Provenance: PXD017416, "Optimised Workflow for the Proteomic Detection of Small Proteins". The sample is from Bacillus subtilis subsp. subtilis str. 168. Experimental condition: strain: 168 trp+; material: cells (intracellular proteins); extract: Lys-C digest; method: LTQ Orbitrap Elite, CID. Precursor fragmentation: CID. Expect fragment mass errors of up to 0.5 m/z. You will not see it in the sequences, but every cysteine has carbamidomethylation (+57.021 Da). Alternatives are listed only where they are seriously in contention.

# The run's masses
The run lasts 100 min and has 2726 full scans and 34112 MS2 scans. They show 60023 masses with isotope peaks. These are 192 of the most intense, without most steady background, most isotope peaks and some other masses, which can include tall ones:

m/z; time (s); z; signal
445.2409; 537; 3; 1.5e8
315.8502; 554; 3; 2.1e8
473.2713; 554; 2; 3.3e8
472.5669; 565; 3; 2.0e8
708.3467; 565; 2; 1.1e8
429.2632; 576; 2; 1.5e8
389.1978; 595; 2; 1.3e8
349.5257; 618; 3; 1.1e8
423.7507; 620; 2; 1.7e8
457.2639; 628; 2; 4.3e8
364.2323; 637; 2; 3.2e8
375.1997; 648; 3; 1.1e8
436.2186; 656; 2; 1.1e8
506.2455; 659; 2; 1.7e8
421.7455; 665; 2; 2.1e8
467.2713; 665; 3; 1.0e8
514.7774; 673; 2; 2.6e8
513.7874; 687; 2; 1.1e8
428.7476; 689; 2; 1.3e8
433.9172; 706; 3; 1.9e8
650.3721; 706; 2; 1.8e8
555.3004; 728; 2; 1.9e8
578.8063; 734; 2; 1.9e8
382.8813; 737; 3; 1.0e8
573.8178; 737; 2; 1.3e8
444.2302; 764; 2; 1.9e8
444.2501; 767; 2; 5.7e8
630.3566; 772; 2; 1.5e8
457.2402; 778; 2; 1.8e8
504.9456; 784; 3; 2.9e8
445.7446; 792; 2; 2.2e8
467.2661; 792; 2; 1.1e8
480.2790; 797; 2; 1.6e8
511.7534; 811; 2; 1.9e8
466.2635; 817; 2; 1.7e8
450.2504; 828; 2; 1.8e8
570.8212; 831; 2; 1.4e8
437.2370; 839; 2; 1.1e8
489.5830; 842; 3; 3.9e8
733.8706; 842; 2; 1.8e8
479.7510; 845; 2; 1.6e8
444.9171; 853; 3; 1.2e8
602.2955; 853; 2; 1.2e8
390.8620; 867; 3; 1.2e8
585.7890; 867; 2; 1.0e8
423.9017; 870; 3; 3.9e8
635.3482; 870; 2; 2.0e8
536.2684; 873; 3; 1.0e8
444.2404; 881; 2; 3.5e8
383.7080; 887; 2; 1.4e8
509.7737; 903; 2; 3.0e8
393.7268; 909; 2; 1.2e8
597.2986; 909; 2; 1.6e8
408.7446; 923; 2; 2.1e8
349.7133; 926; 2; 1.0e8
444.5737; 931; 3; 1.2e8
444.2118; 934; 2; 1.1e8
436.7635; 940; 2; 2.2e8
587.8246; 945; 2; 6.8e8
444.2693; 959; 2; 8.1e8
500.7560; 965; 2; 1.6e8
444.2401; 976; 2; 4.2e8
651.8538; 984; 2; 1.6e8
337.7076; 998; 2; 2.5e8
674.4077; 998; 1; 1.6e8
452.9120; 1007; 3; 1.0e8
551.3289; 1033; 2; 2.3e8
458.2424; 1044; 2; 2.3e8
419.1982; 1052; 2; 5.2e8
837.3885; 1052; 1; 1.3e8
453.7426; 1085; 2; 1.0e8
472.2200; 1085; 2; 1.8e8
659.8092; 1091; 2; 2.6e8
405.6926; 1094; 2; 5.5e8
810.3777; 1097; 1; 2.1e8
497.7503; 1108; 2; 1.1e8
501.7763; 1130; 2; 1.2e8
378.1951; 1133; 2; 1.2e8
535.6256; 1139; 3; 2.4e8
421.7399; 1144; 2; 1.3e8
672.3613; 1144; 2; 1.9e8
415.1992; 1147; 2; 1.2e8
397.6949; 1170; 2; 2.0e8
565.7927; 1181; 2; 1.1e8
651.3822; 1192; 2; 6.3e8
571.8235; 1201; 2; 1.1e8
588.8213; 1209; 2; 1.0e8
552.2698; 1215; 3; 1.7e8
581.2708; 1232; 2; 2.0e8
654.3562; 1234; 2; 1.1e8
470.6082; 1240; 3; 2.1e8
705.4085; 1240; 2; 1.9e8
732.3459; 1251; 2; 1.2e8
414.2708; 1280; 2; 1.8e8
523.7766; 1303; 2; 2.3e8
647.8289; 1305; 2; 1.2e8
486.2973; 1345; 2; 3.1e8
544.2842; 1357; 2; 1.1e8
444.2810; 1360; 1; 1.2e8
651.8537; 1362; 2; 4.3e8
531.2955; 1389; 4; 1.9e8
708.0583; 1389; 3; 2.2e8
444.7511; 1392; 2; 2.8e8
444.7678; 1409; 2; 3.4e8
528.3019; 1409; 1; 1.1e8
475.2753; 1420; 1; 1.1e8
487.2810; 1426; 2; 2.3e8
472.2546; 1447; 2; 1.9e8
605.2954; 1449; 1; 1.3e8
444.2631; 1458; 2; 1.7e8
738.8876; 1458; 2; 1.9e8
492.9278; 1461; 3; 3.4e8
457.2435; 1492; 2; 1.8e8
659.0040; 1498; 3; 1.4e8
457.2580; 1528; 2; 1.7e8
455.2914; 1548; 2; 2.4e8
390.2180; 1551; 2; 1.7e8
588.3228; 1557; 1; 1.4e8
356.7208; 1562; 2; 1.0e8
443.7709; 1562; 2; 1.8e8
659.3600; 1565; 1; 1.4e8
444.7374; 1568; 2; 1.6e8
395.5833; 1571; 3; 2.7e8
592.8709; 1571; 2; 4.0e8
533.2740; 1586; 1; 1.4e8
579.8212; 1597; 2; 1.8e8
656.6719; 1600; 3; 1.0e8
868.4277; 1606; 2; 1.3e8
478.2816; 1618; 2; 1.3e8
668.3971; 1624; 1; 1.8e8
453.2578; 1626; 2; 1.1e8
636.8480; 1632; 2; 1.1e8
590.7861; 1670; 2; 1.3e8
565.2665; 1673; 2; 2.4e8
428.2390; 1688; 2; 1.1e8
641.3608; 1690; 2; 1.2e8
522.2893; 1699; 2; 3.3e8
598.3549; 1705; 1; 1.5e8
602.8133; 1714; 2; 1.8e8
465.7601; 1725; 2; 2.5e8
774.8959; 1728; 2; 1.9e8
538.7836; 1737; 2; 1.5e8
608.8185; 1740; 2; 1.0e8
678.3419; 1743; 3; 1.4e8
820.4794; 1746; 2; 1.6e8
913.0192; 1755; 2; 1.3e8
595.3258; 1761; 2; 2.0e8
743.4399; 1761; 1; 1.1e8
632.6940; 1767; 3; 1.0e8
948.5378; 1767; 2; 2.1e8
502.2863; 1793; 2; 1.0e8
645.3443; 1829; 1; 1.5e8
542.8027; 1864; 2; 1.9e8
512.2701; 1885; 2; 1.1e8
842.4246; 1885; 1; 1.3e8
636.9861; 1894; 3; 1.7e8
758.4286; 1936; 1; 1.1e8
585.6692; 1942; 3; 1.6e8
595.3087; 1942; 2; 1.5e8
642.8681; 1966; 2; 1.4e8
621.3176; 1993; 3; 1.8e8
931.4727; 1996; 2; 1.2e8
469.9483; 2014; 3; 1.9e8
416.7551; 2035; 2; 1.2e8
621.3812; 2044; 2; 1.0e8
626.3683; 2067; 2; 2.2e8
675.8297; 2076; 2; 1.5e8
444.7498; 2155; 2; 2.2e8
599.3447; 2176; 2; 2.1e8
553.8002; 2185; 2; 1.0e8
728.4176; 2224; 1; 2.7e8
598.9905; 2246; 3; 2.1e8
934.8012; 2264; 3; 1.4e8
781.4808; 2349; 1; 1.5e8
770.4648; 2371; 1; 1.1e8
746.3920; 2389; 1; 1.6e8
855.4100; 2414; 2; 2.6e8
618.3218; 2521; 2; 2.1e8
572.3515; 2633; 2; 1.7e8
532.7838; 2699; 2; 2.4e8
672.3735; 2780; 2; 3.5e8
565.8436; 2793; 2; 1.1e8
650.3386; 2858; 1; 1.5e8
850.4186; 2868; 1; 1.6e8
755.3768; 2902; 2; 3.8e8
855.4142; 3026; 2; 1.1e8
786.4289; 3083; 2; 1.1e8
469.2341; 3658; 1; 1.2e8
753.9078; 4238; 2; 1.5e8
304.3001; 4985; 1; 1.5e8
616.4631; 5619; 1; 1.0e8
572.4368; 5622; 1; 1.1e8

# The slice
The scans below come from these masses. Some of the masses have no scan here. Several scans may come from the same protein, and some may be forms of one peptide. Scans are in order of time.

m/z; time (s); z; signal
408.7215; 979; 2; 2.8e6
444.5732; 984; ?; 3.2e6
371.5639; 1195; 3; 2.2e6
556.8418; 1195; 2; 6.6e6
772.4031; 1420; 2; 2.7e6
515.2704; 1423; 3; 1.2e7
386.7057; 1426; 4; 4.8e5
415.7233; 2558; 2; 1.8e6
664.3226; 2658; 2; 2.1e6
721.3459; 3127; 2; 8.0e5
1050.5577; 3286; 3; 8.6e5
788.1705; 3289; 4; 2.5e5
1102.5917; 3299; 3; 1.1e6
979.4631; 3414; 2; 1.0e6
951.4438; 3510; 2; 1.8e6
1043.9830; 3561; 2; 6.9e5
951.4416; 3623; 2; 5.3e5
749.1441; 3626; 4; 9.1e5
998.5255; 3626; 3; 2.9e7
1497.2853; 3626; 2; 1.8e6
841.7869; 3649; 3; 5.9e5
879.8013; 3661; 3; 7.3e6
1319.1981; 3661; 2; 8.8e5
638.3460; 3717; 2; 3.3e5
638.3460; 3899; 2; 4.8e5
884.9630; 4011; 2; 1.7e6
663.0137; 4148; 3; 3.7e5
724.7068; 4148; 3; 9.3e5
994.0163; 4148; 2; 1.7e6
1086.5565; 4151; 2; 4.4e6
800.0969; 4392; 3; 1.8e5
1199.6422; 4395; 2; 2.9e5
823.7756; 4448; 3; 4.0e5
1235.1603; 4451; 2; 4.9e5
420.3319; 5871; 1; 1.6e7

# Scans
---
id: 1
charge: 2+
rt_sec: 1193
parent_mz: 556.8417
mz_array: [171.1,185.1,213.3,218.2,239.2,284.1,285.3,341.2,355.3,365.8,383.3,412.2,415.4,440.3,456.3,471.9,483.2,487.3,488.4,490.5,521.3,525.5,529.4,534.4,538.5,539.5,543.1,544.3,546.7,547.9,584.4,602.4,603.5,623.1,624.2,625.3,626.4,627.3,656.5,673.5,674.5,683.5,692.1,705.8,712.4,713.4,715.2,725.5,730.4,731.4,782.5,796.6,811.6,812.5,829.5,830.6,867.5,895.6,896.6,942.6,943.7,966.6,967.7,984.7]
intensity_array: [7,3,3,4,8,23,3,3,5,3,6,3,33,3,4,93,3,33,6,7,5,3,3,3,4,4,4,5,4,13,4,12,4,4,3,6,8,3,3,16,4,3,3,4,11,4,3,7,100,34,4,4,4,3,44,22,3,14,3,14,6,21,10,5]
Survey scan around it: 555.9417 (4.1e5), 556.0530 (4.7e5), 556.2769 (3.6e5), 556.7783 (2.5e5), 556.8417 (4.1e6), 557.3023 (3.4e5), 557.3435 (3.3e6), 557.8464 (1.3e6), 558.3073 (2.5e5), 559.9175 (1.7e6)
Peptide call: AVIVGADRIAK
Match confidence: high, 99%
Competing matches: none close
Peak identities: 171.1 -> b2; 218.2 -> y2; 284.1 -> b3; 355.3 -> a4; 383.3 -> b4; 415.4 -> y8^2; 440.3 -> b5; 471.9 -> y9^2; 487.3 -> y4; 488.4 -> y4 iso1; 521.3 -> y10^2; 547.9 -> parent-H2O^2; 584.4 -> y5-H2O; 602.4 -> y5; 603.5 -> y5 iso1; 626.4 -> b7; 627.3 -> b7 iso1; 656.5 -> y6-NH3; 673.5 -> y6; 674.5 -> y6 iso1; 712.4 -> y7-H2O; 730.4 -> y7; 731.4 -> y7 iso1; 782.5 -> b8; 811.6 -> y8-H2O; 829.5 -> y8; 830.6 -> y8 iso1; 895.6 -> b9; 896.6 -> b9 iso1; 942.6 -> y9; 943.7 -> y9 iso1; 966.6 -> b10; 967.7 -> b10 iso1

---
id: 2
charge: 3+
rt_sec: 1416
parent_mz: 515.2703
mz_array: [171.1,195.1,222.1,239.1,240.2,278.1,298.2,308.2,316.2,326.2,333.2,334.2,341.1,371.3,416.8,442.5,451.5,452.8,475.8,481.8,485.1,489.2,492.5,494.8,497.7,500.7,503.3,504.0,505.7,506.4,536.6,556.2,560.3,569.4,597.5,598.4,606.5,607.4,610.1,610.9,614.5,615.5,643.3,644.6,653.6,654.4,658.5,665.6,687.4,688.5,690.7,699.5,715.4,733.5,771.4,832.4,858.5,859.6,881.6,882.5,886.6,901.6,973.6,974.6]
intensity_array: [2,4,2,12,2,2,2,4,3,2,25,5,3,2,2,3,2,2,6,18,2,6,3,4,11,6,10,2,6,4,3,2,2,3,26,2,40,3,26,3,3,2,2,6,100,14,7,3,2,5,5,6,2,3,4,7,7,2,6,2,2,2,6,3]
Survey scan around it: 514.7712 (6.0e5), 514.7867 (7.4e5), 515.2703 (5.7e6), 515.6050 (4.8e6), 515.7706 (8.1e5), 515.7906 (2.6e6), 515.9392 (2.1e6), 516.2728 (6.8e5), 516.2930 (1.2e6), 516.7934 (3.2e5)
Peptide call: THSFAVPRSVEWK
Match confidence: high, 99%
Competing matches: none close
Peak identities: 239.1 -> b2; 298.2 -> a3; 308.2 -> b3-H2O; 326.2 -> b3; 333.2 -> y2; 451.5 -> y7^2; 481.8 -> y12^3; 597.5 -> b11-H2O^2; 606.5 -> b11^2; 610.1 -> y10^2; 643.3 -> b6; 653.6 -> y11^2; 699.5 -> b12^2

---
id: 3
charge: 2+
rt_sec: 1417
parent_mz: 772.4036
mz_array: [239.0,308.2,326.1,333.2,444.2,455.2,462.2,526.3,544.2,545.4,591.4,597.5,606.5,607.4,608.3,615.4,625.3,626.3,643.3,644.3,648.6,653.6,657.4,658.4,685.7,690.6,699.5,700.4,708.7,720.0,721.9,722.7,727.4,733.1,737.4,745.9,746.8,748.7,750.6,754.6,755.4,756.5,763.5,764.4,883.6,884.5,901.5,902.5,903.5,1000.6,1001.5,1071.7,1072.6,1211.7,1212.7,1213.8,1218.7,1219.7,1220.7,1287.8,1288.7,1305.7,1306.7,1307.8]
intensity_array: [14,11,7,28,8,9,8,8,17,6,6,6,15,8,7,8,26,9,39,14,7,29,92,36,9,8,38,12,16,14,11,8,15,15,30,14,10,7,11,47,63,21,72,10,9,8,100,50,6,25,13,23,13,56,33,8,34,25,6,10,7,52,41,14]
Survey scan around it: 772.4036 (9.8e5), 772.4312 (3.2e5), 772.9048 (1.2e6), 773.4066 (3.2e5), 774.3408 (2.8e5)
Same neutral mass as scan 2, in a different charge state and at about the same time. The peaks in common include scan 2's b2, b3, b6, b11^2, b12^2, y2 and y11^2.
Peptide call: THSFAVPRSVEWK
Match confidence: high, 99%
Competing matches: none close
Peak identities: 239.0 -> b2; 308.2 -> b3-H2O; 326.1 -> b3; 333.2 -> y2; 444.2 -> y3-H2O; 455.2 -> b4-H2O; 462.2 -> y3; 526.3 -> b5-H2O; 544.2 -> b5; 545.4 -> b5 iso1; 597.5 -> b11-H2O^2; 606.5 -> b11^2; 615.4 -> a6; 625.3 -> b6-H2O; 626.3 -> b6-H2O iso1; 643.3 -> b6; 644.3 -> b6 iso1; 653.6 -> y11^2; 699.5 -> b12^2; 721.9 -> y12^2; 763.5 -> parent-H2O^2; 883.6 -> y7-H2O; 901.5 -> y7; 902.5 -> y7 iso1; 1000.6 -> y8; 1001.5 -> y8 iso1; 1071.7 -> y9; 1072.6 -> y9 iso1; 1211.7 -> b11; 1212.7 -> b11 iso1; 1218.7 -> y10; 1219.7 -> y10 iso1; 1305.7 -> y11; 1306.7 -> y11 iso1

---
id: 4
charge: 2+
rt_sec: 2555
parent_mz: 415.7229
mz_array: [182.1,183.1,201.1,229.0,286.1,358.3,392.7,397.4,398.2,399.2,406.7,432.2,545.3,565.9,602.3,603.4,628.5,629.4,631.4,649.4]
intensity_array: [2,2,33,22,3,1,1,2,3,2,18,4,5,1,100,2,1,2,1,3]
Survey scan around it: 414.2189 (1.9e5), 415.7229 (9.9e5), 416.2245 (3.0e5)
Peptide call: DLGLHIY
Match confidence: high, 98%
Competing matches: none close
Peak identities: 182.1 -> y1; 201.1 -> a2; 229.0 -> b2; 286.1 -> b3; 399.2 -> b4; 406.7 -> parent-H2O^2; 432.2 -> y3; 545.3 -> y4; 602.3 -> y5; 603.4 -> y5 iso1; 631.4 -> b6-H2O; 649.4 -> b6

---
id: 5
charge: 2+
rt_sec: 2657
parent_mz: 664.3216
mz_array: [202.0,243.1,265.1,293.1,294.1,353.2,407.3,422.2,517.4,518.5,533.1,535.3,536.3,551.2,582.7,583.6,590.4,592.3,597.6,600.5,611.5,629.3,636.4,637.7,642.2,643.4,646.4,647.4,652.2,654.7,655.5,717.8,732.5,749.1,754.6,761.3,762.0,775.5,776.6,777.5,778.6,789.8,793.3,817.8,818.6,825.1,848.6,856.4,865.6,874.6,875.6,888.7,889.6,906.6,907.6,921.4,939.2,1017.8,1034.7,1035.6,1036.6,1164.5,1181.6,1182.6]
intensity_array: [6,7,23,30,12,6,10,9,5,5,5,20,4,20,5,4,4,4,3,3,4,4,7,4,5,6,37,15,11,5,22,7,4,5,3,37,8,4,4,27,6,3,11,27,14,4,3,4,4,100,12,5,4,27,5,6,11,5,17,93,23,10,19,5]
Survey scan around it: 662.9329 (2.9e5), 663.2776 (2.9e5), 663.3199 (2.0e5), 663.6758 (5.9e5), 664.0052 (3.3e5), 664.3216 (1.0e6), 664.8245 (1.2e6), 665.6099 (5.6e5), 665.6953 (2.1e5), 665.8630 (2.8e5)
Peptide call: YEEEIEQLFK
Match confidence: high, 99%
Competing matches: none close
Peak identities: 265.1 -> a2; 293.1 -> b2; 407.3 -> y3; 422.2 -> b3; 517.4 -> y4-H2O; 533.1 -> b4-H2O; 535.3 -> y4; 536.3 -> y4 iso1; 551.2 -> b4; 646.4 -> y5-H2O or b5-H2O; 655.5 -> parent-H2O^2; 777.5 -> y6; 778.6 -> y6 iso1; 793.3 -> b6; 906.6 -> y7; 907.6 -> y7 iso1; 921.4 -> b7; 1035.6 -> y8; 1036.6 -> y8 iso1; 1164.5 -> y9; 1181.6 -> b9; 1182.6 -> b9 iso1

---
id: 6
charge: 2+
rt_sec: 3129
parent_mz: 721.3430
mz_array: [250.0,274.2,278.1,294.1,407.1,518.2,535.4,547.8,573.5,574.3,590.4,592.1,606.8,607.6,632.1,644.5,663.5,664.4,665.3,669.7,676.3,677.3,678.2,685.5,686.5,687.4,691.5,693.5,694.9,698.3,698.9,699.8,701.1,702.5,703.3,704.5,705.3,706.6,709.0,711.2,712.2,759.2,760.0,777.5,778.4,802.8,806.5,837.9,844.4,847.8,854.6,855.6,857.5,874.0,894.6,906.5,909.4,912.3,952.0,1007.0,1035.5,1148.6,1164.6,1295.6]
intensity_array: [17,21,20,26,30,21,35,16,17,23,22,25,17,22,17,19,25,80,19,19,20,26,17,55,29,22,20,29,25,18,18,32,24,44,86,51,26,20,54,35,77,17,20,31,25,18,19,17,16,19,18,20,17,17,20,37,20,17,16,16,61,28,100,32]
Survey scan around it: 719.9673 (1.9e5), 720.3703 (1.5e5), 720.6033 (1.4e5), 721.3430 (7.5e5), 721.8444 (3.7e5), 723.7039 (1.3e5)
Against scan 5, this peptide measures about 114.04 Da heavier. Recurring here: that scan's y4, y6, y7, y8 and y9. Shifted by that mass: that scan's b2 to 407.1 (b3 here), b9 to 1295.6 (b10 here).
Peptide call: NYEEEIEQLFK
Match confidence: high, 99%
Competing matches: none close
Peak identities: 278.1 -> b2; 294.1 -> y2; 407.1 -> b3; 518.2 -> b4-H2O; 535.4 -> y4; 664.4 -> y5; 712.2 -> parent-H2O^2; 777.5 -> y6; 906.5 -> y7; 1035.5 -> y8; 1148.6 -> b9; 1164.6 -> y9; 1295.6 -> b10

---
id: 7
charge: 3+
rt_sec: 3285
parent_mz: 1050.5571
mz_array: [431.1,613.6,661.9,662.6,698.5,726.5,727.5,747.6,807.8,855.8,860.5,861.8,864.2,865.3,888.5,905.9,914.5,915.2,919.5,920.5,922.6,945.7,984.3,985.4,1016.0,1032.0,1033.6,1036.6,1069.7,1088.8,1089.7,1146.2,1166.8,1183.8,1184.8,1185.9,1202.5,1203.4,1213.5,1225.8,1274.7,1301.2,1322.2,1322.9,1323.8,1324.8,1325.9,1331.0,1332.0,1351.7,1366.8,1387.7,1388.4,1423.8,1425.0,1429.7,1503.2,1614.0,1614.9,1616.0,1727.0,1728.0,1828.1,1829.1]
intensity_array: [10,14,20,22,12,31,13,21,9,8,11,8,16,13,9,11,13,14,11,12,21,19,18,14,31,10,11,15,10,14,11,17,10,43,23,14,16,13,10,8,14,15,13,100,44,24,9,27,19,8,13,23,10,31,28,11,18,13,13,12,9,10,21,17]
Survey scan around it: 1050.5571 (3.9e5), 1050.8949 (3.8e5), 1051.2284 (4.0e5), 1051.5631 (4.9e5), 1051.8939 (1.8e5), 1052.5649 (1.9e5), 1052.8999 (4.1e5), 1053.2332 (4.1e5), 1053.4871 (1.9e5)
Peptide call: RTAPSNVPVFNPAFDITPHDLISGIITEK
Match confidence: high, 99%
Competing matches: none close
Peak identities: 431.1 -> y8^2; 613.6 -> y11^2; 698.5 -> a7; 726.5 -> b7; 727.5 -> b7 iso1; 747.6 -> y7; 807.8 -> b15^2; 860.5 -> y8; 864.2 -> b16^2; 914.5 -> b17^2; 922.6 -> b9; 984.3 -> y18^2; 1069.7 -> b10; 1088.8 -> y10; 1089.7 -> y10 iso1; 1166.8 -> b11-NH3; 1183.8 -> b11; 1184.8 -> b11 iso1; 1202.5 -> b22^2; 1225.8 -> y11; 1322.9 -> y12; 1323.8 -> y12 iso1; 1331.0 -> b25^2; 1351.7 -> b13; 1387.7 -> b26^2; 1423.8 -> y13; 1425.0 -> y13 iso1; 1614.0 -> b15; 1614.9 -> b15 iso1; 1727.0 -> b16; 1728.0 -> b16 iso1; 1828.1 -> b17; 1829.1 -> b17 iso1

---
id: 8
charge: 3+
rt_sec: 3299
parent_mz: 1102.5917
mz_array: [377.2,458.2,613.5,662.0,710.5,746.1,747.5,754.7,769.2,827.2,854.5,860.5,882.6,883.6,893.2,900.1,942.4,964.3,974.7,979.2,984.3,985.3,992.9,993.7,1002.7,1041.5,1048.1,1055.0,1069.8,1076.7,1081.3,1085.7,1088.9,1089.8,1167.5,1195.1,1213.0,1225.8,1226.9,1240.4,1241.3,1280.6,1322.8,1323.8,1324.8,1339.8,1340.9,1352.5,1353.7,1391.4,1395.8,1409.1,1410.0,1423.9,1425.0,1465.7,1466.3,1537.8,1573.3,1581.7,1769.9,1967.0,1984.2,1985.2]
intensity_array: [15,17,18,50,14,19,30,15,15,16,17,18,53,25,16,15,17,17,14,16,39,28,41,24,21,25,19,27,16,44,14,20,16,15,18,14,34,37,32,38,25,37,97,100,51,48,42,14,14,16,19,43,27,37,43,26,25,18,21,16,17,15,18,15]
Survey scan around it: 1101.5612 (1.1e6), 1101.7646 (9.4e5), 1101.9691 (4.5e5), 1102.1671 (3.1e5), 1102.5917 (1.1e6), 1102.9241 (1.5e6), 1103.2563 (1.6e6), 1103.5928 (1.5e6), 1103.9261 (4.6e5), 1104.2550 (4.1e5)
Against scan 7, this peptide measures about 156.10 Da heavier. Recurring here: that scan's y7, y8, y12, y13 and y18^2. Shifted by that mass, divided by the ion's charge: that scan's b7 to 882.6 (b9 here), b11 to 1339.8 (b13 here), b15 to 1769.9 (b17 here), b16^2 to 942.4 (b18^2 here), b17 to 1984.2 (b19 here).
Peptide call: GVRTAPSNVPVFNPAFDITPHDLISGIITEK
Match confidence: high, 99%
Competing matches: none close
Peak identities: 377.2 -> y3; 613.5 -> b12^2 or y11^2; 662.0 -> y12^2; 747.5 -> y7; 754.7 -> b15^2; 769.2 -> y14^2; 854.5 -> a9; 860.5 -> y8; 882.6 -> b9; 883.6 -> b9 iso1; 900.1 -> y16^2; 942.4 -> b18^2; 984.3 -> y18^2; 992.9 -> b19^2; 1041.5 -> y19^2 or b20^2; 1167.5 -> b22^2; 1213.0 -> y22^2; 1225.8 -> y11 or b12; 1280.6 -> b24^2; 1322.8 -> y12; 1323.8 -> b25^2; 1339.8 -> b13; 1340.9 -> b13 iso1; 1352.5 -> b26^2; 1409.1 -> b27^2; 1423.9 -> y13; 1465.7 -> b28^2; 1769.9 -> b17; 1967.0 -> y18 or b19-NH3; 1984.2 -> b19; 1985.2 -> b19 iso1

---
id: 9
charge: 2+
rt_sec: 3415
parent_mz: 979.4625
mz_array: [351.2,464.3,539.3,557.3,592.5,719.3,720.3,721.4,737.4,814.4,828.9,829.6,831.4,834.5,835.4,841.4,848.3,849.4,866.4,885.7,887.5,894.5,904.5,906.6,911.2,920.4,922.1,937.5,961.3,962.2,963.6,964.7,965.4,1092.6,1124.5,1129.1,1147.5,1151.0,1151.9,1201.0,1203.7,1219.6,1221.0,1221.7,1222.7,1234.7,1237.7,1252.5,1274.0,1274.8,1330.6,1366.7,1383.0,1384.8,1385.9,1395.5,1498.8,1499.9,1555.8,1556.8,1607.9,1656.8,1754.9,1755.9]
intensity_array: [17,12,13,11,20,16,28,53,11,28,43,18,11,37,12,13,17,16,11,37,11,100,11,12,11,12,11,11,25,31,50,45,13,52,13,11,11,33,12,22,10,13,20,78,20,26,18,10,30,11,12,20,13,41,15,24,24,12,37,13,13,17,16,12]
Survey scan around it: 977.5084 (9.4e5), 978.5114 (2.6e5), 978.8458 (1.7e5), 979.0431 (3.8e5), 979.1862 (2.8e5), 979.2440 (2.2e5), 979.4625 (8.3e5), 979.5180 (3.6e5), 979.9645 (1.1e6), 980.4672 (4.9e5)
Peptide call: unassigned

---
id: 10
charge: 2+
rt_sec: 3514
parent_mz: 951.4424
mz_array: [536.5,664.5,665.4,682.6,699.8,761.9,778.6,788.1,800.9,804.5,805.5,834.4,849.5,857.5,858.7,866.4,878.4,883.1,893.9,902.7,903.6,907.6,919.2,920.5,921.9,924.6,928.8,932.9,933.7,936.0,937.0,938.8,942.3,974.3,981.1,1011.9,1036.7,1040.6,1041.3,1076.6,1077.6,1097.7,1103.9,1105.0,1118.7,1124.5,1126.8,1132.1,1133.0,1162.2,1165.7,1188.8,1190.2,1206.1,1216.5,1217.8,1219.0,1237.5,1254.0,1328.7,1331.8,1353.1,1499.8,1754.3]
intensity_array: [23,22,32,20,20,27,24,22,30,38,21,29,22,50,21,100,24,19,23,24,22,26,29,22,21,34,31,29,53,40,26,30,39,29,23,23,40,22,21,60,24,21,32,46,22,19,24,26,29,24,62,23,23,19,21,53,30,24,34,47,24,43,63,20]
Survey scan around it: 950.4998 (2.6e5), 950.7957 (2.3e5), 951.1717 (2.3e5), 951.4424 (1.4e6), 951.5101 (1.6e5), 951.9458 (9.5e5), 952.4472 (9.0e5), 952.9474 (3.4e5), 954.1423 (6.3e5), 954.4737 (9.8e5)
Peptide call: GIMTGNYEEEIEQ[+0.9840]LFK
Match confidence: fairly high, 90%
Competing matches: none close
Peak identities: 536.5 -> y4; 665.4 -> y5; 778.6 -> y6; 849.5 -> b8-NH3; 866.4 -> b8 or y14^2; 907.6 -> y7; 942.3 -> parent-H2O^2; 1036.7 -> y8; 1124.5 -> b10; 1165.7 -> y9; 1237.5 -> b11; 1328.7 -> y10; 1499.8 -> y12

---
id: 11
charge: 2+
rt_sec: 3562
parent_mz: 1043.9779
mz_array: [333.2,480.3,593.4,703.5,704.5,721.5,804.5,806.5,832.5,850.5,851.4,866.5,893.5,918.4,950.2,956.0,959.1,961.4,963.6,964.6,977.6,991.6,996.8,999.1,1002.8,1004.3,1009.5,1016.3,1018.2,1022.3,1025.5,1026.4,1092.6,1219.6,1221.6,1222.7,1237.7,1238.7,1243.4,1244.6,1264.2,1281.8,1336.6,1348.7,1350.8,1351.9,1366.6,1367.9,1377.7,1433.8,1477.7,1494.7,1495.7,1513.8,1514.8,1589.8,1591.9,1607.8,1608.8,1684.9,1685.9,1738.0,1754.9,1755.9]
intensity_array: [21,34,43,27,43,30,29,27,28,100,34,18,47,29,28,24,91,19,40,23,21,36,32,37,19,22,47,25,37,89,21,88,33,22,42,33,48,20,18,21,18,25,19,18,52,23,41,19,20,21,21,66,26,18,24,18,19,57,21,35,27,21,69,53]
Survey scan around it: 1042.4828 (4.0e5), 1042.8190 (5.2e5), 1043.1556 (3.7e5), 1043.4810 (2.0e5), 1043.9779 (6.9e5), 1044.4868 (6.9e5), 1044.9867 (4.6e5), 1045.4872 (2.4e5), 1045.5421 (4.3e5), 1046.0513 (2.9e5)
Relative to scan 10, this peptide measures about 185.07 Da heavier. Shared peaks include that scan's b11. Moved by the same mass: that scan's y4 to 721.5 (y6 here), y5 to 850.5 (y7 here), y6 to 963.6 (y8 here), y7 to 1092.6 (y9 here), y8 to 1221.6 (y10 here).
Peptide call: GIMTGNYEEEIEQLFKGE
Match confidence: high, 99%
Competing matches: none close
Peak identities: 333.2 -> y3; 480.3 -> y4; 593.4 -> y5; 703.5 -> y6-H2O; 704.5 -> y6-NH3; 721.5 -> y6; 832.5 -> y7-H2O; 850.5 -> y7; 851.4 -> y7 iso1; 866.5 -> b8; 893.5 -> y15^2; 959.1 -> y16^2; 963.6 -> y8; 964.6 -> y8 iso1; 1092.6 -> y9; 1219.6 -> b11-H2O; 1221.6 -> y10; 1222.7 -> y10 iso1; 1237.7 -> b11; 1238.7 -> b11 iso1; 1348.7 -> b12-H2O; 1350.8 -> y11; 1351.9 -> y11 iso1; 1366.6 -> b12; 1477.7 -> b13-NH3; 1494.7 -> b13; 1495.7 -> b13 iso1; 1513.8 -> y12; 1589.8 -> b14-H2O; 1607.8 -> b14; 1608.8 -> b14 iso1; 1684.9 -> y14; 1685.9 -> y14 iso1; 1754.9 -> b15; 1755.9 -> b15 iso1

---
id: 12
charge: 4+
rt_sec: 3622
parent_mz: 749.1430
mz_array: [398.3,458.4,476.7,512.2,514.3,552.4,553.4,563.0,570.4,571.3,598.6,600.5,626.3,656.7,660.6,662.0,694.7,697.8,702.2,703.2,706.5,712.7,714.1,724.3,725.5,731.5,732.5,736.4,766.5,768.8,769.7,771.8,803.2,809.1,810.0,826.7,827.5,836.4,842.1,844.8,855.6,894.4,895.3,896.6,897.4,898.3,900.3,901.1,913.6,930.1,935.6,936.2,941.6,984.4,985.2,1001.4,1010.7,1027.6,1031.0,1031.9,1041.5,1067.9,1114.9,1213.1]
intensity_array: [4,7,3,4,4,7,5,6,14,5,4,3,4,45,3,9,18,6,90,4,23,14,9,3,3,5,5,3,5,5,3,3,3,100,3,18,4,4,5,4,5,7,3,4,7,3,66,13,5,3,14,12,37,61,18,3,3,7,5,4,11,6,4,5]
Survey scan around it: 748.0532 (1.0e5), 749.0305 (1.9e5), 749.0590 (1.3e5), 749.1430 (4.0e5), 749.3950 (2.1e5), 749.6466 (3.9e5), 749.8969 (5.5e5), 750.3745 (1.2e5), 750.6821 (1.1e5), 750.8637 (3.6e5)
Against scan 7, the neutral mass is about 156.11 Da lighter. Recurring here: scan 7's y18^2. Moved by the same mass: scan 7's b7 to 570.4 (b6 here), b9 to 766.5 (b8 here), b10 to 913.6 (b9 here), b11 to 1027.6 (b10 here).
Peptide call: TAPSNVPVFNPAFDITPHDLISGIITEK
Match confidence: high, 99%
Competing matches: none close
Peak identities: 552.4 -> b6-H2O; 570.4 -> b6; 571.3 -> b6 iso1; 656.7 -> y18^3; 662.0 -> y12^2; 694.7 -> y19^3; 712.7 -> y13^2; 766.5 -> b8; 809.1 -> y22^3; 826.7 -> y15^2; 900.3 -> y16^2; 913.6 -> b9; 935.6 -> y17^2; 941.6 -> y26^3; 984.4 -> y18^2; 1027.6 -> b10; 1041.5 -> y19^2

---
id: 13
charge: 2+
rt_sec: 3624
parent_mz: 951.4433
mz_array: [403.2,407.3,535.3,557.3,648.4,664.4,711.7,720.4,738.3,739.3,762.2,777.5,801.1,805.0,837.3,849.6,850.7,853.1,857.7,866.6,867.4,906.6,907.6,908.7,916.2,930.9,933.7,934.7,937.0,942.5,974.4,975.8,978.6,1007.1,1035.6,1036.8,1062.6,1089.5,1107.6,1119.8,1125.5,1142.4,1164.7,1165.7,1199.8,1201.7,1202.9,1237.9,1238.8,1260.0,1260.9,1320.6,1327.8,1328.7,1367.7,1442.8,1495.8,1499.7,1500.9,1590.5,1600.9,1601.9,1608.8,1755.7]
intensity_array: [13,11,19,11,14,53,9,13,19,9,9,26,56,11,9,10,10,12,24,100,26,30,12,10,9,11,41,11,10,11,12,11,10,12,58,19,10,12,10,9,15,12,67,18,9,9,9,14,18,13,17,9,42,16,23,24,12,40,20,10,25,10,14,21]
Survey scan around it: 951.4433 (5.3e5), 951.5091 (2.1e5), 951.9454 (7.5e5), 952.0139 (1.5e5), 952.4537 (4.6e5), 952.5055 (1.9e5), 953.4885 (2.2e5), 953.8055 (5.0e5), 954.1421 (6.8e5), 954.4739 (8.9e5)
Against scan 11, the neutral mass is about 185.07 Da lighter. Moved by the same mass, divided by the ion's charge: scan 11's y14 to 1499.7 (y12 here), y15^2 to 801.1 (y13^2 here), y16^2 to 866.6 (y14^2 here).
Peptide call: GIMTGN[+0.9840]YEEEIEQLFK
Match confidence: high, 98%
Competing matches: none close
Peak identities: 403.2 -> b4; 407.3 -> y3; 535.3 -> y4; 557.3 -> b6-H2O; 664.4 -> y5; 720.4 -> b7-H2O; 738.3 -> b7; 739.3 -> b7 iso1; 777.5 -> y6; 801.1 -> y13^2; 866.6 -> y14^2; 906.6 -> y7; 907.6 -> y7 iso1; 942.5 -> parent-H2O^2; 978.6 -> b9-H2O; 1035.6 -> y8; 1107.6 -> b10-H2O; 1125.5 -> b10; 1164.7 -> y9; 1165.7 -> y9 iso1; 1327.8 -> y10; 1328.7 -> y10 iso1; 1367.7 -> b12; 1442.8 -> y11; 1495.8 -> b13; 1499.7 -> y12; 1500.9 -> y12 iso1; 1600.9 -> y13; 1601.9 -> y13 iso1; 1608.8 -> b14; 1755.7 -> b15

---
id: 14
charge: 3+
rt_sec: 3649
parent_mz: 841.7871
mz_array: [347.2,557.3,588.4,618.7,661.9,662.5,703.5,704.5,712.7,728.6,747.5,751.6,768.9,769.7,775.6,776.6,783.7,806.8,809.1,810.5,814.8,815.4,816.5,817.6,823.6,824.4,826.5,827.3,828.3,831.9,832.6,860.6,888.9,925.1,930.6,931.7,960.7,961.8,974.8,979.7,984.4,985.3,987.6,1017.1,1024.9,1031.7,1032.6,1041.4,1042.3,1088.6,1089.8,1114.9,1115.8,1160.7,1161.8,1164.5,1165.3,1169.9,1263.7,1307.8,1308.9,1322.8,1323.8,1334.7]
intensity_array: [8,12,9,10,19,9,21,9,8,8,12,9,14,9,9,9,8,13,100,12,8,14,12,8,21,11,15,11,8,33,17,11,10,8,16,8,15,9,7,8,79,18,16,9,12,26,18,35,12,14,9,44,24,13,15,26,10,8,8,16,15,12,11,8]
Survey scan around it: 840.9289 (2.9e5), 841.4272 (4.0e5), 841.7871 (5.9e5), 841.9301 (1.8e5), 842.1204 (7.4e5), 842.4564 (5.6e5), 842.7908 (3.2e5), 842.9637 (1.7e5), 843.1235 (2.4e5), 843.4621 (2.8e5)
Against scan 12, this peptide measures about 470.20 Da lighter. Recurring here: scan 12's y12^2, y13^2, y15^2, y18^2, y19^2 and y22^3. Moved by the same mass: scan 12's b10 to 557.3 (b5 here).
Peptide call: VPVFNPAFDITPHDLISGIITEK
Match confidence: high, 99%
Competing matches: none close
Peak identities: 557.3 -> b5; 661.9 -> y12^2; 712.7 -> y13^2; 747.5 -> y7; 768.9 -> y14^2; 809.1 -> y22^3; 823.6 -> b15-H2O^2; 826.5 -> y15^2; 832.6 -> b15^2; 860.6 -> y8; 888.9 -> b16^2; 984.4 -> y18^2; 987.6 -> b9; 1041.4 -> y19^2; 1088.6 -> y10; 1089.8 -> y10 iso1; 1114.9 -> y20^2; 1164.5 -> y21^2; 1322.8 -> y12; 1323.8 -> y12 iso1

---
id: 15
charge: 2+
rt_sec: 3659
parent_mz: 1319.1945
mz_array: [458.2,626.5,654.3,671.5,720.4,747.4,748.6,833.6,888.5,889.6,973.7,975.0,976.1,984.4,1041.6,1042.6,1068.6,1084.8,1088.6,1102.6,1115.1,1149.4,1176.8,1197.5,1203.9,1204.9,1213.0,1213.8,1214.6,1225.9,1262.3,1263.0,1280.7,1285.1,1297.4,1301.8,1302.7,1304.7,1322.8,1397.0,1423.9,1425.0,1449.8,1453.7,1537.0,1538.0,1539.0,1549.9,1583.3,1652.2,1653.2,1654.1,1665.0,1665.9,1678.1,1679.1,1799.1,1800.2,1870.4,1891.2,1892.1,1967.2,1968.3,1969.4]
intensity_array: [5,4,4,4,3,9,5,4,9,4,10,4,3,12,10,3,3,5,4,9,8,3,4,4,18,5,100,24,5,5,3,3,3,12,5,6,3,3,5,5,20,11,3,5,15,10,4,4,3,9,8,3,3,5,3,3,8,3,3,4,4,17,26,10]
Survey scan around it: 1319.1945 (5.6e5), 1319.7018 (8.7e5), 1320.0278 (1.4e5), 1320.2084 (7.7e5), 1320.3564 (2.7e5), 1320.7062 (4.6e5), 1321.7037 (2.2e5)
Relative to scan 14, the neutral mass is about 114.03 Da heavier. Recurring here: that scan's y7, y10, y12 and y18^2. Moved by the same mass: scan 14's b5 to 671.5 (b6 here).
Peptide call: NVPVFNPAFDITPHDLISGIITEK
Match confidence: high, 99%
Competing matches: none close
Peak identities: 654.3 -> b6-NH3; 671.5 -> b6; 747.4 -> y7; 973.7 -> y9; 984.4 -> y18^2; 1088.6 -> y10; 1203.9 -> y22-H2O^2; 1213.0 -> y22^2; 1225.9 -> y11; 1262.3 -> y23^2; 1304.7 -> y12-H2O; 1322.8 -> y12; 1423.9 -> y13; 1425.0 -> y13 iso1; 1537.0 -> y14; 1538.0 -> y14 iso1; 1549.9 -> b14; 1665.0 -> b15; 1799.1 -> y16; 1800.2 -> y16 iso1; 1891.2 -> b17; 1892.1 -> b17 iso1; 1967.2 -> y18

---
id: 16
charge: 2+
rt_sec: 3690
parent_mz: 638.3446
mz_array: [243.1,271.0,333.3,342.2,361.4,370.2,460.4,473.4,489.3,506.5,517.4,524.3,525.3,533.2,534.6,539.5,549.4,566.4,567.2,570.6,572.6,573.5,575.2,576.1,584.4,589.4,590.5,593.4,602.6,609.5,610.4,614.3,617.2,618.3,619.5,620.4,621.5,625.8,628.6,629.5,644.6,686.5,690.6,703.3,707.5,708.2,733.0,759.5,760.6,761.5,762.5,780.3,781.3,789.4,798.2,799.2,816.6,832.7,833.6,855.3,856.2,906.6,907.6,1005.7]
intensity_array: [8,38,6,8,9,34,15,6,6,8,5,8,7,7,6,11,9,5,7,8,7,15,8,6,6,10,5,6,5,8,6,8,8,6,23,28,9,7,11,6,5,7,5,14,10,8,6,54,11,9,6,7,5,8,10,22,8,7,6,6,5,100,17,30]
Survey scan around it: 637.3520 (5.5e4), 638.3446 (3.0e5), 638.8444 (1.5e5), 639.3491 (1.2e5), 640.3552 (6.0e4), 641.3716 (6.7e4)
Peptide call: [+26.0157]-EDVFDAIVTLK
Match confidence: fairly high, 85%
Competing matches: none close
Peak identities: 271.0 -> b2; 342.2 -> a3; 361.4 -> y3; 370.2 -> b3; 460.4 -> y4; 489.3 -> a4; 517.4 -> b4; 573.5 -> y5; 614.3 -> b5-H2O; 644.6 -> y6; 703.3 -> b6; 759.5 -> y7; 760.6 -> y7 iso1; 816.6 -> b7; 906.6 -> y8; 907.6 -> y8 iso1; 1005.7 -> y9

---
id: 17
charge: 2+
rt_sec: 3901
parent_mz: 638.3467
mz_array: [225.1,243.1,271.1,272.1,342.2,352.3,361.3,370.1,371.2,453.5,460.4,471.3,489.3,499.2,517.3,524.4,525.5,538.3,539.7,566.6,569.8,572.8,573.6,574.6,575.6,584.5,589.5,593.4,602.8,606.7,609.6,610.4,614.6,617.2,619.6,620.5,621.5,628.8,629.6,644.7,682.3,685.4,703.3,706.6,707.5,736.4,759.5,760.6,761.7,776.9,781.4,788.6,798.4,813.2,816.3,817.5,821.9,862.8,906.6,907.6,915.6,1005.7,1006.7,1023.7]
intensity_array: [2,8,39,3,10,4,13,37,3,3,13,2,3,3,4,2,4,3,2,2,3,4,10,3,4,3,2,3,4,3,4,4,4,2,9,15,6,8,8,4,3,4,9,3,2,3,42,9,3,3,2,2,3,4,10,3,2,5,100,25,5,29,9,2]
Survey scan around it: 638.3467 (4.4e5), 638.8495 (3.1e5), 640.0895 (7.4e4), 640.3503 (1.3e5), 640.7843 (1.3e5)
The same precursor as scan 16, but 4 min later. The peaks in common include scan 16's b6, b7, y3, y4, y5, y7, y8 and y9.
Peptide call: [+26.0157]-EDVFDAIVTLK
Match confidence: fairly high, 90%
Competing matches: none close
Peak identities: 271.1 -> b2; 342.2 -> a3; 352.3 -> b3-H2O; 361.3 -> y3; 370.1 -> b3; 371.2 -> b3 iso1; 460.4 -> y4; 489.3 -> a4; 499.2 -> b4-H2O; 517.3 -> b4; 573.6 -> y5; 574.6 -> y5 iso1; 703.3 -> b6; 759.5 -> y7; 760.6 -> y7 iso1; 798.4 -> b7-H2O; 816.3 -> b7; 817.5 -> b7 iso1; 906.6 -> y8; 907.6 -> y8 iso1; 915.6 -> b8; 1005.7 -> y9; 1006.7 -> y9 iso1

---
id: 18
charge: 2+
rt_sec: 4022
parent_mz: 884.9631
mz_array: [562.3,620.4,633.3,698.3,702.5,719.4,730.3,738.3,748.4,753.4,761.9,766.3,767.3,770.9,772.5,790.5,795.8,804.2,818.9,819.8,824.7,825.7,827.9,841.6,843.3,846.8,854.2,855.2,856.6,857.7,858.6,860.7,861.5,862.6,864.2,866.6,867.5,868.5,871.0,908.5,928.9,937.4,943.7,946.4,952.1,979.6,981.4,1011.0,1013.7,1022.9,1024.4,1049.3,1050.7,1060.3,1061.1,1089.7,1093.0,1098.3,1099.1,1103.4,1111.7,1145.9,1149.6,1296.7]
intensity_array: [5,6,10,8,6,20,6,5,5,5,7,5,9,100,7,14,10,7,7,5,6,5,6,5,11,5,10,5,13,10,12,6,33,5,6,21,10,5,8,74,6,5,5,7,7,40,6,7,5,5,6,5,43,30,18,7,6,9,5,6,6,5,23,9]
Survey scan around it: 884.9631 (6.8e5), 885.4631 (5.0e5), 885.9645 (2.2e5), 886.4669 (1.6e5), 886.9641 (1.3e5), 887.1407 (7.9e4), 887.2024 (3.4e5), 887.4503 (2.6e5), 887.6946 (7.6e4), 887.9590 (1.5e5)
Peptide call: DIPFFVAAPLSTFDTK
Match confidence: high, 99%
Competing matches: none close
Peak identities: 620.4 -> b5; 698.3 -> y6; 719.4 -> b6; 770.9 -> y14^2; 772.5 -> b7-H2O; 790.5 -> b7; 861.5 -> b8; 862.6 -> b8 iso1; 908.5 -> y8; 979.6 -> y9; 1050.7 -> y10; 1149.6 -> y11; 1296.7 -> y12

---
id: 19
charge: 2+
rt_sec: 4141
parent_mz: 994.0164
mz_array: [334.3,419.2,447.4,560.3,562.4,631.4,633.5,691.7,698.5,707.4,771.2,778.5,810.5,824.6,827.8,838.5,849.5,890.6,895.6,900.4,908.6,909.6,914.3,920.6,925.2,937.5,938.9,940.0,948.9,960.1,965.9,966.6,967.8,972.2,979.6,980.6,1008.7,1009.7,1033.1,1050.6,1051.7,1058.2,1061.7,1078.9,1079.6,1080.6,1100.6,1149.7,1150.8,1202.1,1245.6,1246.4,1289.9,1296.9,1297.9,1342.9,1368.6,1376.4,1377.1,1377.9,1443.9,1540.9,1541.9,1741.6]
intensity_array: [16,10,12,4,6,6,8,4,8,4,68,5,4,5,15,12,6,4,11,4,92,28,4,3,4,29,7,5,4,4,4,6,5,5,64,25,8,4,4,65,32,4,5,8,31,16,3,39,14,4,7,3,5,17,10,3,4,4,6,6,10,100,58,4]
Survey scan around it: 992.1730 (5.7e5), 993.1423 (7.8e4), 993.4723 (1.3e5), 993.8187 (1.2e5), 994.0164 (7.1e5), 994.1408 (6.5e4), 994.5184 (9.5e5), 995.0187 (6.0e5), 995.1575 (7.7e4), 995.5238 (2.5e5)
Against scan 18, the neutral mass is about 218.11 Da heavier. The peaks in common include scan 18's y6, y8, y9, y10, y11, y12 and y14^2. Moved by the same mass: that scan's b5 to 838.5 (b7 here), b6 to 937.5 (b8 here), b7 to 1008.7 (b9 here), b8 to 1079.6 (b10 here).
Peptide call: AFDIPFFVAAPLSTFDTK
Match confidence: high, 99%
Competing matches: none close
Peak identities: 334.3 -> b3; 419.2 -> a4; 447.4 -> b4; 698.5 -> y6; 771.2 -> y14^2; 810.5 -> a7; 827.8 -> y15^2; 838.5 -> b7; 890.6 -> y8-H2O; 908.6 -> y8; 937.5 -> b8; 979.6 -> y9; 980.6 -> y9 iso1; 1008.7 -> b9; 1009.7 -> b9 iso1; 1050.6 -> y10; 1051.7 -> y10 iso1; 1061.7 -> b10-H2O; 1079.6 -> b10; 1080.6 -> b10 iso1; 1149.7 -> y11; 1150.8 -> y11 iso1; 1289.9 -> b12; 1296.9 -> y12; 1297.9 -> y12 iso1; 1443.9 -> y13; 1540.9 -> y14; 1541.9 -> y14 iso1

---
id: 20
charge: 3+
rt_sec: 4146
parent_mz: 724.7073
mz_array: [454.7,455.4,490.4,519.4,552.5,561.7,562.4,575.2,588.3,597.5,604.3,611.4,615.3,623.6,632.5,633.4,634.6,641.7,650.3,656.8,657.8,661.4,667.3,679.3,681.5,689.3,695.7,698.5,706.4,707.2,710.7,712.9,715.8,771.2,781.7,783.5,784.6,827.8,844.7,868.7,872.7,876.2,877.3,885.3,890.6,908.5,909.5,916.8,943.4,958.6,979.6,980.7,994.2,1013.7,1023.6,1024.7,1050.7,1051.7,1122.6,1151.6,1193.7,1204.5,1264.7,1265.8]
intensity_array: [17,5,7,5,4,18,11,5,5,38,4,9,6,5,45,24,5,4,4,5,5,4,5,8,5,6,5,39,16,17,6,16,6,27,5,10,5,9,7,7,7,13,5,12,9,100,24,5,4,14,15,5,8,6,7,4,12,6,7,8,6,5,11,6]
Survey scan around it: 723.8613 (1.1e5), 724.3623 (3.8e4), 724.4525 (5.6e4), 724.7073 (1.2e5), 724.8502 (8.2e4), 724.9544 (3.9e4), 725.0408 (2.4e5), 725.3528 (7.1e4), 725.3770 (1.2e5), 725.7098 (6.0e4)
Against scan 19, the neutral mass is about 185.08 Da heavier. The two peak together, so the shorter may have broken off the longer in the ion source. The peaks in common include that scan's y6, y8, y9, y10, y14^2 and y15^2. Moved by the same mass: scan 19's b3 to 519.4 (b5 here), b4 to 632.5 (b6 here), b7 to 1023.6 (b9 here), b8 to 1122.6 (b10 here), b9 to 1193.7 (b11 here).
Peptide call: ANAFDIPFFVAAPLSTFDTK
Match confidence: high, 99%
Competing matches: none close
Peak identities: 490.4 -> y9^2; 519.4 -> b5; 561.7 -> b10^2; 597.5 -> b11^2; 611.4 -> y5; 615.3 -> b6-NH3; 632.5 -> b6; 633.4 -> b6 iso1; 698.5 -> y6; 771.2 -> y14^2; 781.7 -> b15^2; 827.8 -> y15^2; 876.2 -> y16-H2O^2; 885.3 -> y16^2; 890.6 -> y8-H2O; 908.5 -> y8; 909.5 -> y8 iso1; 958.6 -> y17^2; 979.6 -> y9; 980.7 -> y9 iso1; 994.2 -> y18^2; 1013.7 -> b19^2; 1023.6 -> b9; 1024.7 -> b9 iso1; 1050.7 -> y10; 1051.7 -> y10 iso1; 1122.6 -> b10; 1193.7 -> b11; 1264.7 -> b12; 1265.8 -> b12 iso1

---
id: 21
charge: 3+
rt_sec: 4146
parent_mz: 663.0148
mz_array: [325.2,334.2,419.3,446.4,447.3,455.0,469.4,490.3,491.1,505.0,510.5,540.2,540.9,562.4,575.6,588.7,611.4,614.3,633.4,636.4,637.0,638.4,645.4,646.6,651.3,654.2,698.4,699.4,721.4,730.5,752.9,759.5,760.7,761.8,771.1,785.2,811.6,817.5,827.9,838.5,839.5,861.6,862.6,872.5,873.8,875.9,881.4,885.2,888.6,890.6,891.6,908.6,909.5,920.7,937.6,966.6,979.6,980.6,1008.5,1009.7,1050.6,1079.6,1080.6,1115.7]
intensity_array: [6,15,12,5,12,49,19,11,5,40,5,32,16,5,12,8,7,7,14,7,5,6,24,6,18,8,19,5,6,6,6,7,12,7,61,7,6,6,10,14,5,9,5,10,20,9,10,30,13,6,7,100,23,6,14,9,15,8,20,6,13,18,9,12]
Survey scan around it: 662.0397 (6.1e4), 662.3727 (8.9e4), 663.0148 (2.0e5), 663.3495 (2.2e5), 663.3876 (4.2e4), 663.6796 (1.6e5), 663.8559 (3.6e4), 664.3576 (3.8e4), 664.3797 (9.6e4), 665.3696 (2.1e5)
The same neutral mass as scan 19, in a different charge state and at about the same time. Recurring here: that scan's b9, b10, y6, y8, y9, y10, y14^2 and y15^2.
Peptide call: AFDIPFFVAAPLSTFDTK
Match confidence: high, 99%
Competing matches: none close
Peak identities: 334.2 -> b3; 419.3 -> a4; 447.3 -> b4; 455.0 -> y8^2; 469.4 -> b8^2; 490.3 -> y9^2; 505.0 -> b9^2; 540.2 -> b10^2; 575.6 -> y11^2; 588.7 -> b11^2; 611.4 -> y5; 645.4 -> b12^2; 698.4 -> y6; 699.4 -> y6 iso1; 730.5 -> b14-H2O^2; 771.1 -> y14^2; 811.6 -> y7; 827.9 -> y15^2; 838.5 -> b7; 839.5 -> b7 iso1; 861.6 -> b16-H2O^2; 885.2 -> y16^2; 891.6 -> y8-NH3; 908.6 -> y8; 909.5 -> y8 iso1; 937.6 -> b8; 979.6 -> y9; 980.6 -> y9 iso1; 1008.5 -> b9; 1050.6 -> y10; 1079.6 -> b10; 1080.6 -> b10 iso1

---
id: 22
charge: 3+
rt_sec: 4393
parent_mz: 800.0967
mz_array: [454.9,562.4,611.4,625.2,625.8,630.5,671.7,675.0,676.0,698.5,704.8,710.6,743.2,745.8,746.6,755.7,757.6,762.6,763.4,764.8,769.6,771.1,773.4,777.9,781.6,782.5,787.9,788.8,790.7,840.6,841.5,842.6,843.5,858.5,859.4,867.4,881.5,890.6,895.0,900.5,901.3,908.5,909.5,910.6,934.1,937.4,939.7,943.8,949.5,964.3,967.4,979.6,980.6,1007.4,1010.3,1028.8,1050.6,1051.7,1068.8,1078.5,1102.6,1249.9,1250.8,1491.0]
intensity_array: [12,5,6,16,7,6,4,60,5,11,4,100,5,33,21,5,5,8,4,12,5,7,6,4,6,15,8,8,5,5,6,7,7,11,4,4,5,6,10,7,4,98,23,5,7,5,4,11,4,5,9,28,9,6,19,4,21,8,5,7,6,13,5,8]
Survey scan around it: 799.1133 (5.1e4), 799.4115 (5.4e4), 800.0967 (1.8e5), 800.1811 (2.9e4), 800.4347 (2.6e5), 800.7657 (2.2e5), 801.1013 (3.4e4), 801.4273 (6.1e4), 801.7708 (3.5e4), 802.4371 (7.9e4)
Compared with scan 20, this peptide measures about 226.17 Da heavier. Recurring here: scan 20's y5, y6, y8, y9, y10 and y14^2. Moved by the same mass, divided by the ion's charge: that scan's b6 to 858.5 (b8 here), b9 to 1249.9 (b11 here), b10^2 to 675.0 (b12^2 here), b11^2 to 710.6 (b13^2 here), b12 to 1491.0 (b14 here).
Peptide call: ILANAFDIPFFVAAPLSTFDTK
Match confidence: fairly high, 90%
Competing matches: none close
Peak identities: 454.9 -> y8^2; 611.4 -> y5; 625.2 -> b11^2; 630.5 -> b6; 675.0 -> b12^2; 698.5 -> y6; 710.6 -> b13^2; 745.8 -> b14^2; 771.1 -> y14^2; 840.6 -> b8-H2O; 841.5 -> b8-NH3; 858.5 -> b8; 859.4 -> b8 iso1; 890.6 -> y8-H2O; 908.5 -> y8; 909.5 -> y8 iso1; 979.6 -> y9; 980.6 -> y9 iso1; 1050.6 -> y10; 1051.7 -> y10 iso1; 1102.6 -> b10; 1249.9 -> b11; 1250.8 -> b11 iso1; 1491.0 -> b14

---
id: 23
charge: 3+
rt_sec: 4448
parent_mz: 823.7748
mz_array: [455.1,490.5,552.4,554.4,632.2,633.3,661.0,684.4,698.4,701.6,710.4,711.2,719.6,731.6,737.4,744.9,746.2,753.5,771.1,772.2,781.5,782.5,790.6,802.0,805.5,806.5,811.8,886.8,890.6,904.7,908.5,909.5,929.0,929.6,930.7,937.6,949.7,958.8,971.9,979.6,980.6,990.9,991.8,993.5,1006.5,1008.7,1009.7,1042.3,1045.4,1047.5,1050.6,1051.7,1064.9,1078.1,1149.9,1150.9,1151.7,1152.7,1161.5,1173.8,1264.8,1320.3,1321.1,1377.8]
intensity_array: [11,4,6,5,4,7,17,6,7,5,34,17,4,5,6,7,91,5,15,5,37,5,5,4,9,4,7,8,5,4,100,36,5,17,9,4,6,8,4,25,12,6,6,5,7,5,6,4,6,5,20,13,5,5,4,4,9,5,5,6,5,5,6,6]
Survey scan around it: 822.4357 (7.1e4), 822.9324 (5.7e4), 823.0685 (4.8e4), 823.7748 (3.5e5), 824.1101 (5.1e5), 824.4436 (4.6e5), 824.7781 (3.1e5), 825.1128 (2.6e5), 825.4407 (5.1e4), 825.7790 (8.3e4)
Relative to scan 22, the neutral mass is about 71.03 Da heavier. The peaks in common include that scan's y6, y8, y8^2, y9, y10 and y14^2. Moved by the same mass, divided by the ion's charge: that scan's b8 to 929.6 (b9 here), b10 to 1173.8 (b11 here), b11^2 to 661.0 (b12^2 here), b12^2 to 710.4 (b13^2 here), b13^2 to 746.2 (b14^2 here).
Peptide call: AILANAFDIPFFVAAPLSTFDTK
Match confidence: fairly high, 90%
Competing matches: none close
Peak identities: 455.1 -> y8^2; 554.4 -> b6; 661.0 -> b12^2; 684.4 -> b7-NH3; 698.4 -> y6; 710.4 -> b13^2; 746.2 -> b14^2; 771.1 -> y14^2; 781.5 -> b15^2; 886.8 -> b17^2; 890.6 -> y8-H2O; 908.5 -> y8; 909.5 -> y8 iso1; 929.6 -> b9; 930.7 -> b9 iso1; 958.8 -> y17^2; 979.6 -> y9; 1008.7 -> b10-H2O; 1050.6 -> y10; 1051.7 -> y10 iso1; 1173.8 -> b11

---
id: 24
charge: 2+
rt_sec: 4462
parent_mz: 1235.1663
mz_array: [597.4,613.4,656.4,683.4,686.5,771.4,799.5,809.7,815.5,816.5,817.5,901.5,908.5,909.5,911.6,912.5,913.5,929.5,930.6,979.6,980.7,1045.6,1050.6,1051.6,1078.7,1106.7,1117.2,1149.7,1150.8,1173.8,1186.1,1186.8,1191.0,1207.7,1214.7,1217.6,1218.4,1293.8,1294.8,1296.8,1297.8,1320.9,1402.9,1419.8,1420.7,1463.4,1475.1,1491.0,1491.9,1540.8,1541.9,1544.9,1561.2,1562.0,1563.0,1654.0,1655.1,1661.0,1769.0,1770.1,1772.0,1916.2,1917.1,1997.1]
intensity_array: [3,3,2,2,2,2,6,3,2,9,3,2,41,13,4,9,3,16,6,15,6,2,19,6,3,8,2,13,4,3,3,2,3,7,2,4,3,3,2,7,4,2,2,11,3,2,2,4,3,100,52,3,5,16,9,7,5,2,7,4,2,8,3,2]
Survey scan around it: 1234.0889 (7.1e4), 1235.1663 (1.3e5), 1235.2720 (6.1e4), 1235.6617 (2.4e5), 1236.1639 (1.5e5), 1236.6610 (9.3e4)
The same neutral mass as scan 23, at another charge and at about the same time. Shared peaks include scan 23's b9, b11, y8, y9 and y10.
Peptide call: AILANAFDIPFFVAAPLSTFDTK
Match confidence: fairly high, 90%
Competing matches: none close
Peak identities: 683.4 -> b7-H2O; 799.5 -> b8-NH3; 816.5 -> b8; 817.5 -> b8 iso1; 908.5 -> y8; 909.5 -> y8 iso1; 911.6 -> b9-H2O; 912.5 -> b9-NH3; 913.5 -> b9-NH3 iso1; 929.5 -> b9; 930.6 -> b9 iso1; 979.6 -> y9; 980.7 -> y9 iso1; 1050.6 -> y10; 1051.6 -> y10 iso1; 1149.7 -> y11; 1150.8 -> y11 iso1; 1173.8 -> b11; 1296.8 -> y12; 1297.8 -> y12 iso1; 1320.9 -> b12; 1402.9 -> b13-NH3; 1419.8 -> b13; 1420.7 -> b13 iso1; 1491.0 -> b14; 1491.9 -> b14 iso1; 1540.8 -> y14; 1541.9 -> y14 iso1; 1544.9 -> b15-NH3; 1562.0 -> b15; 1563.0 -> b15 iso1; 1654.0 -> y15; 1655.1 -> y15 iso1; 1769.0 -> y16; 1770.1 -> y16 iso1; 1772.0 -> b17; 1916.2 -> y17; 1917.1 -> y17 iso1

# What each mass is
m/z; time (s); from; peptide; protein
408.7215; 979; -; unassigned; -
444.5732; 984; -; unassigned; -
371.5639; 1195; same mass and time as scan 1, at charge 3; AVIVGADRIAK; mtnA
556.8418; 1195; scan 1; AVIVGADRIAK; mtnA
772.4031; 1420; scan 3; THSFAVPRSVEWK; mtnA
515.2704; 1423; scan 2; THSFAVPRSVEWK; mtnA
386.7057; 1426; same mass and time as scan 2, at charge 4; THSFAVPRSVEWK; mtnA
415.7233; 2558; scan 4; DLGLHIY; mtnA
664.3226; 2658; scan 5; YEEEIEQLFK; mtnA
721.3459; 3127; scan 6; NYEEEIEQLFK; mtnA
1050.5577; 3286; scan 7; RTAPSNVPVFNPAFDITPHDLISGIITEK; mtnA
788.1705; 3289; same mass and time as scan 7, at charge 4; RTAPSNVPVFNPAFDITPHDLISGIITEK; mtnA
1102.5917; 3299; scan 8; GVRTAPSNVPVFNPAFDITPHDLISGIITEK; mtnA
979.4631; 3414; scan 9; unassigned; -
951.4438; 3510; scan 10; GIMTGNYEEEIEQ[+0.9840]LFK; mtnA
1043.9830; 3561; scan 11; GIMTGNYEEEIEQLFKGE; mtnA
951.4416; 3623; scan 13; GIMTGN[+0.9840]YEEEIEQLFK; mtnA
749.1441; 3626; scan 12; TAPSNVPVFNPAFDITPHDLISGIITEK; mtnA
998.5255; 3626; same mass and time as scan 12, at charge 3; TAPSNVPVFNPAFDITPHDLISGIITEK; mtnA
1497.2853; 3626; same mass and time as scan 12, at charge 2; TAPSNVPVFNPAFDITPHDLISGIITEK; mtnA
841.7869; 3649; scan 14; VPVFNPAFDITPHDLISGIITEK; mtnA
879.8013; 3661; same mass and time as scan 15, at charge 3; NVPVFNPAFDITPHDLISGIITEK; mtnA
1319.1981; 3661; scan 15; NVPVFNPAFDITPHDLISGIITEK; mtnA
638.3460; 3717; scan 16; [+26.0157]-EDVFDAIVTLK; mtnA
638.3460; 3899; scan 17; [+26.0157]-EDVFDAIVTLK; mtnA
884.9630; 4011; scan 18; DIPFFVAAPLSTFDTK; mtnA
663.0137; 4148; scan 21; AFDIPFFVAAPLSTFDTK; mtnA
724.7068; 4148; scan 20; ANAFDIPFFVAAPLSTFDTK; mtnA
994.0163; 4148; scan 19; AFDIPFFVAAPLSTFDTK; mtnA
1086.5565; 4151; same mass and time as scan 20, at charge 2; ANAFDIPFFVAAPLSTFDTK; mtnA
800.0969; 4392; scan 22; ILANAFDIPFFVAAPLSTFDTK; mtnA
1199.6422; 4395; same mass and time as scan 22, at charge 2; ILANAFDIPFFVAAPLSTFDTK; mtnA
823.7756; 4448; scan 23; AILANAFDIPFFVAAPLSTFDTK; mtnA
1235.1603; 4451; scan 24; AILANAFDIPFFVAAPLSTFDTK; mtnA
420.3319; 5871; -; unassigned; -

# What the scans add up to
- Scans 1, 2, 3, 4, 5, 6, 7, 8, 10, 11, 12, 13, 14, 15, 16, 17, 18, 19, 20, 21, 22, 23 and 24: 18 peptides of Methylthioribose-1-phosphate isomerase (mtnA, O31662). These scans cover residues 2-14, 39-49, 184-190, 234-244, 258-280 and 302-350 of its 353 residues.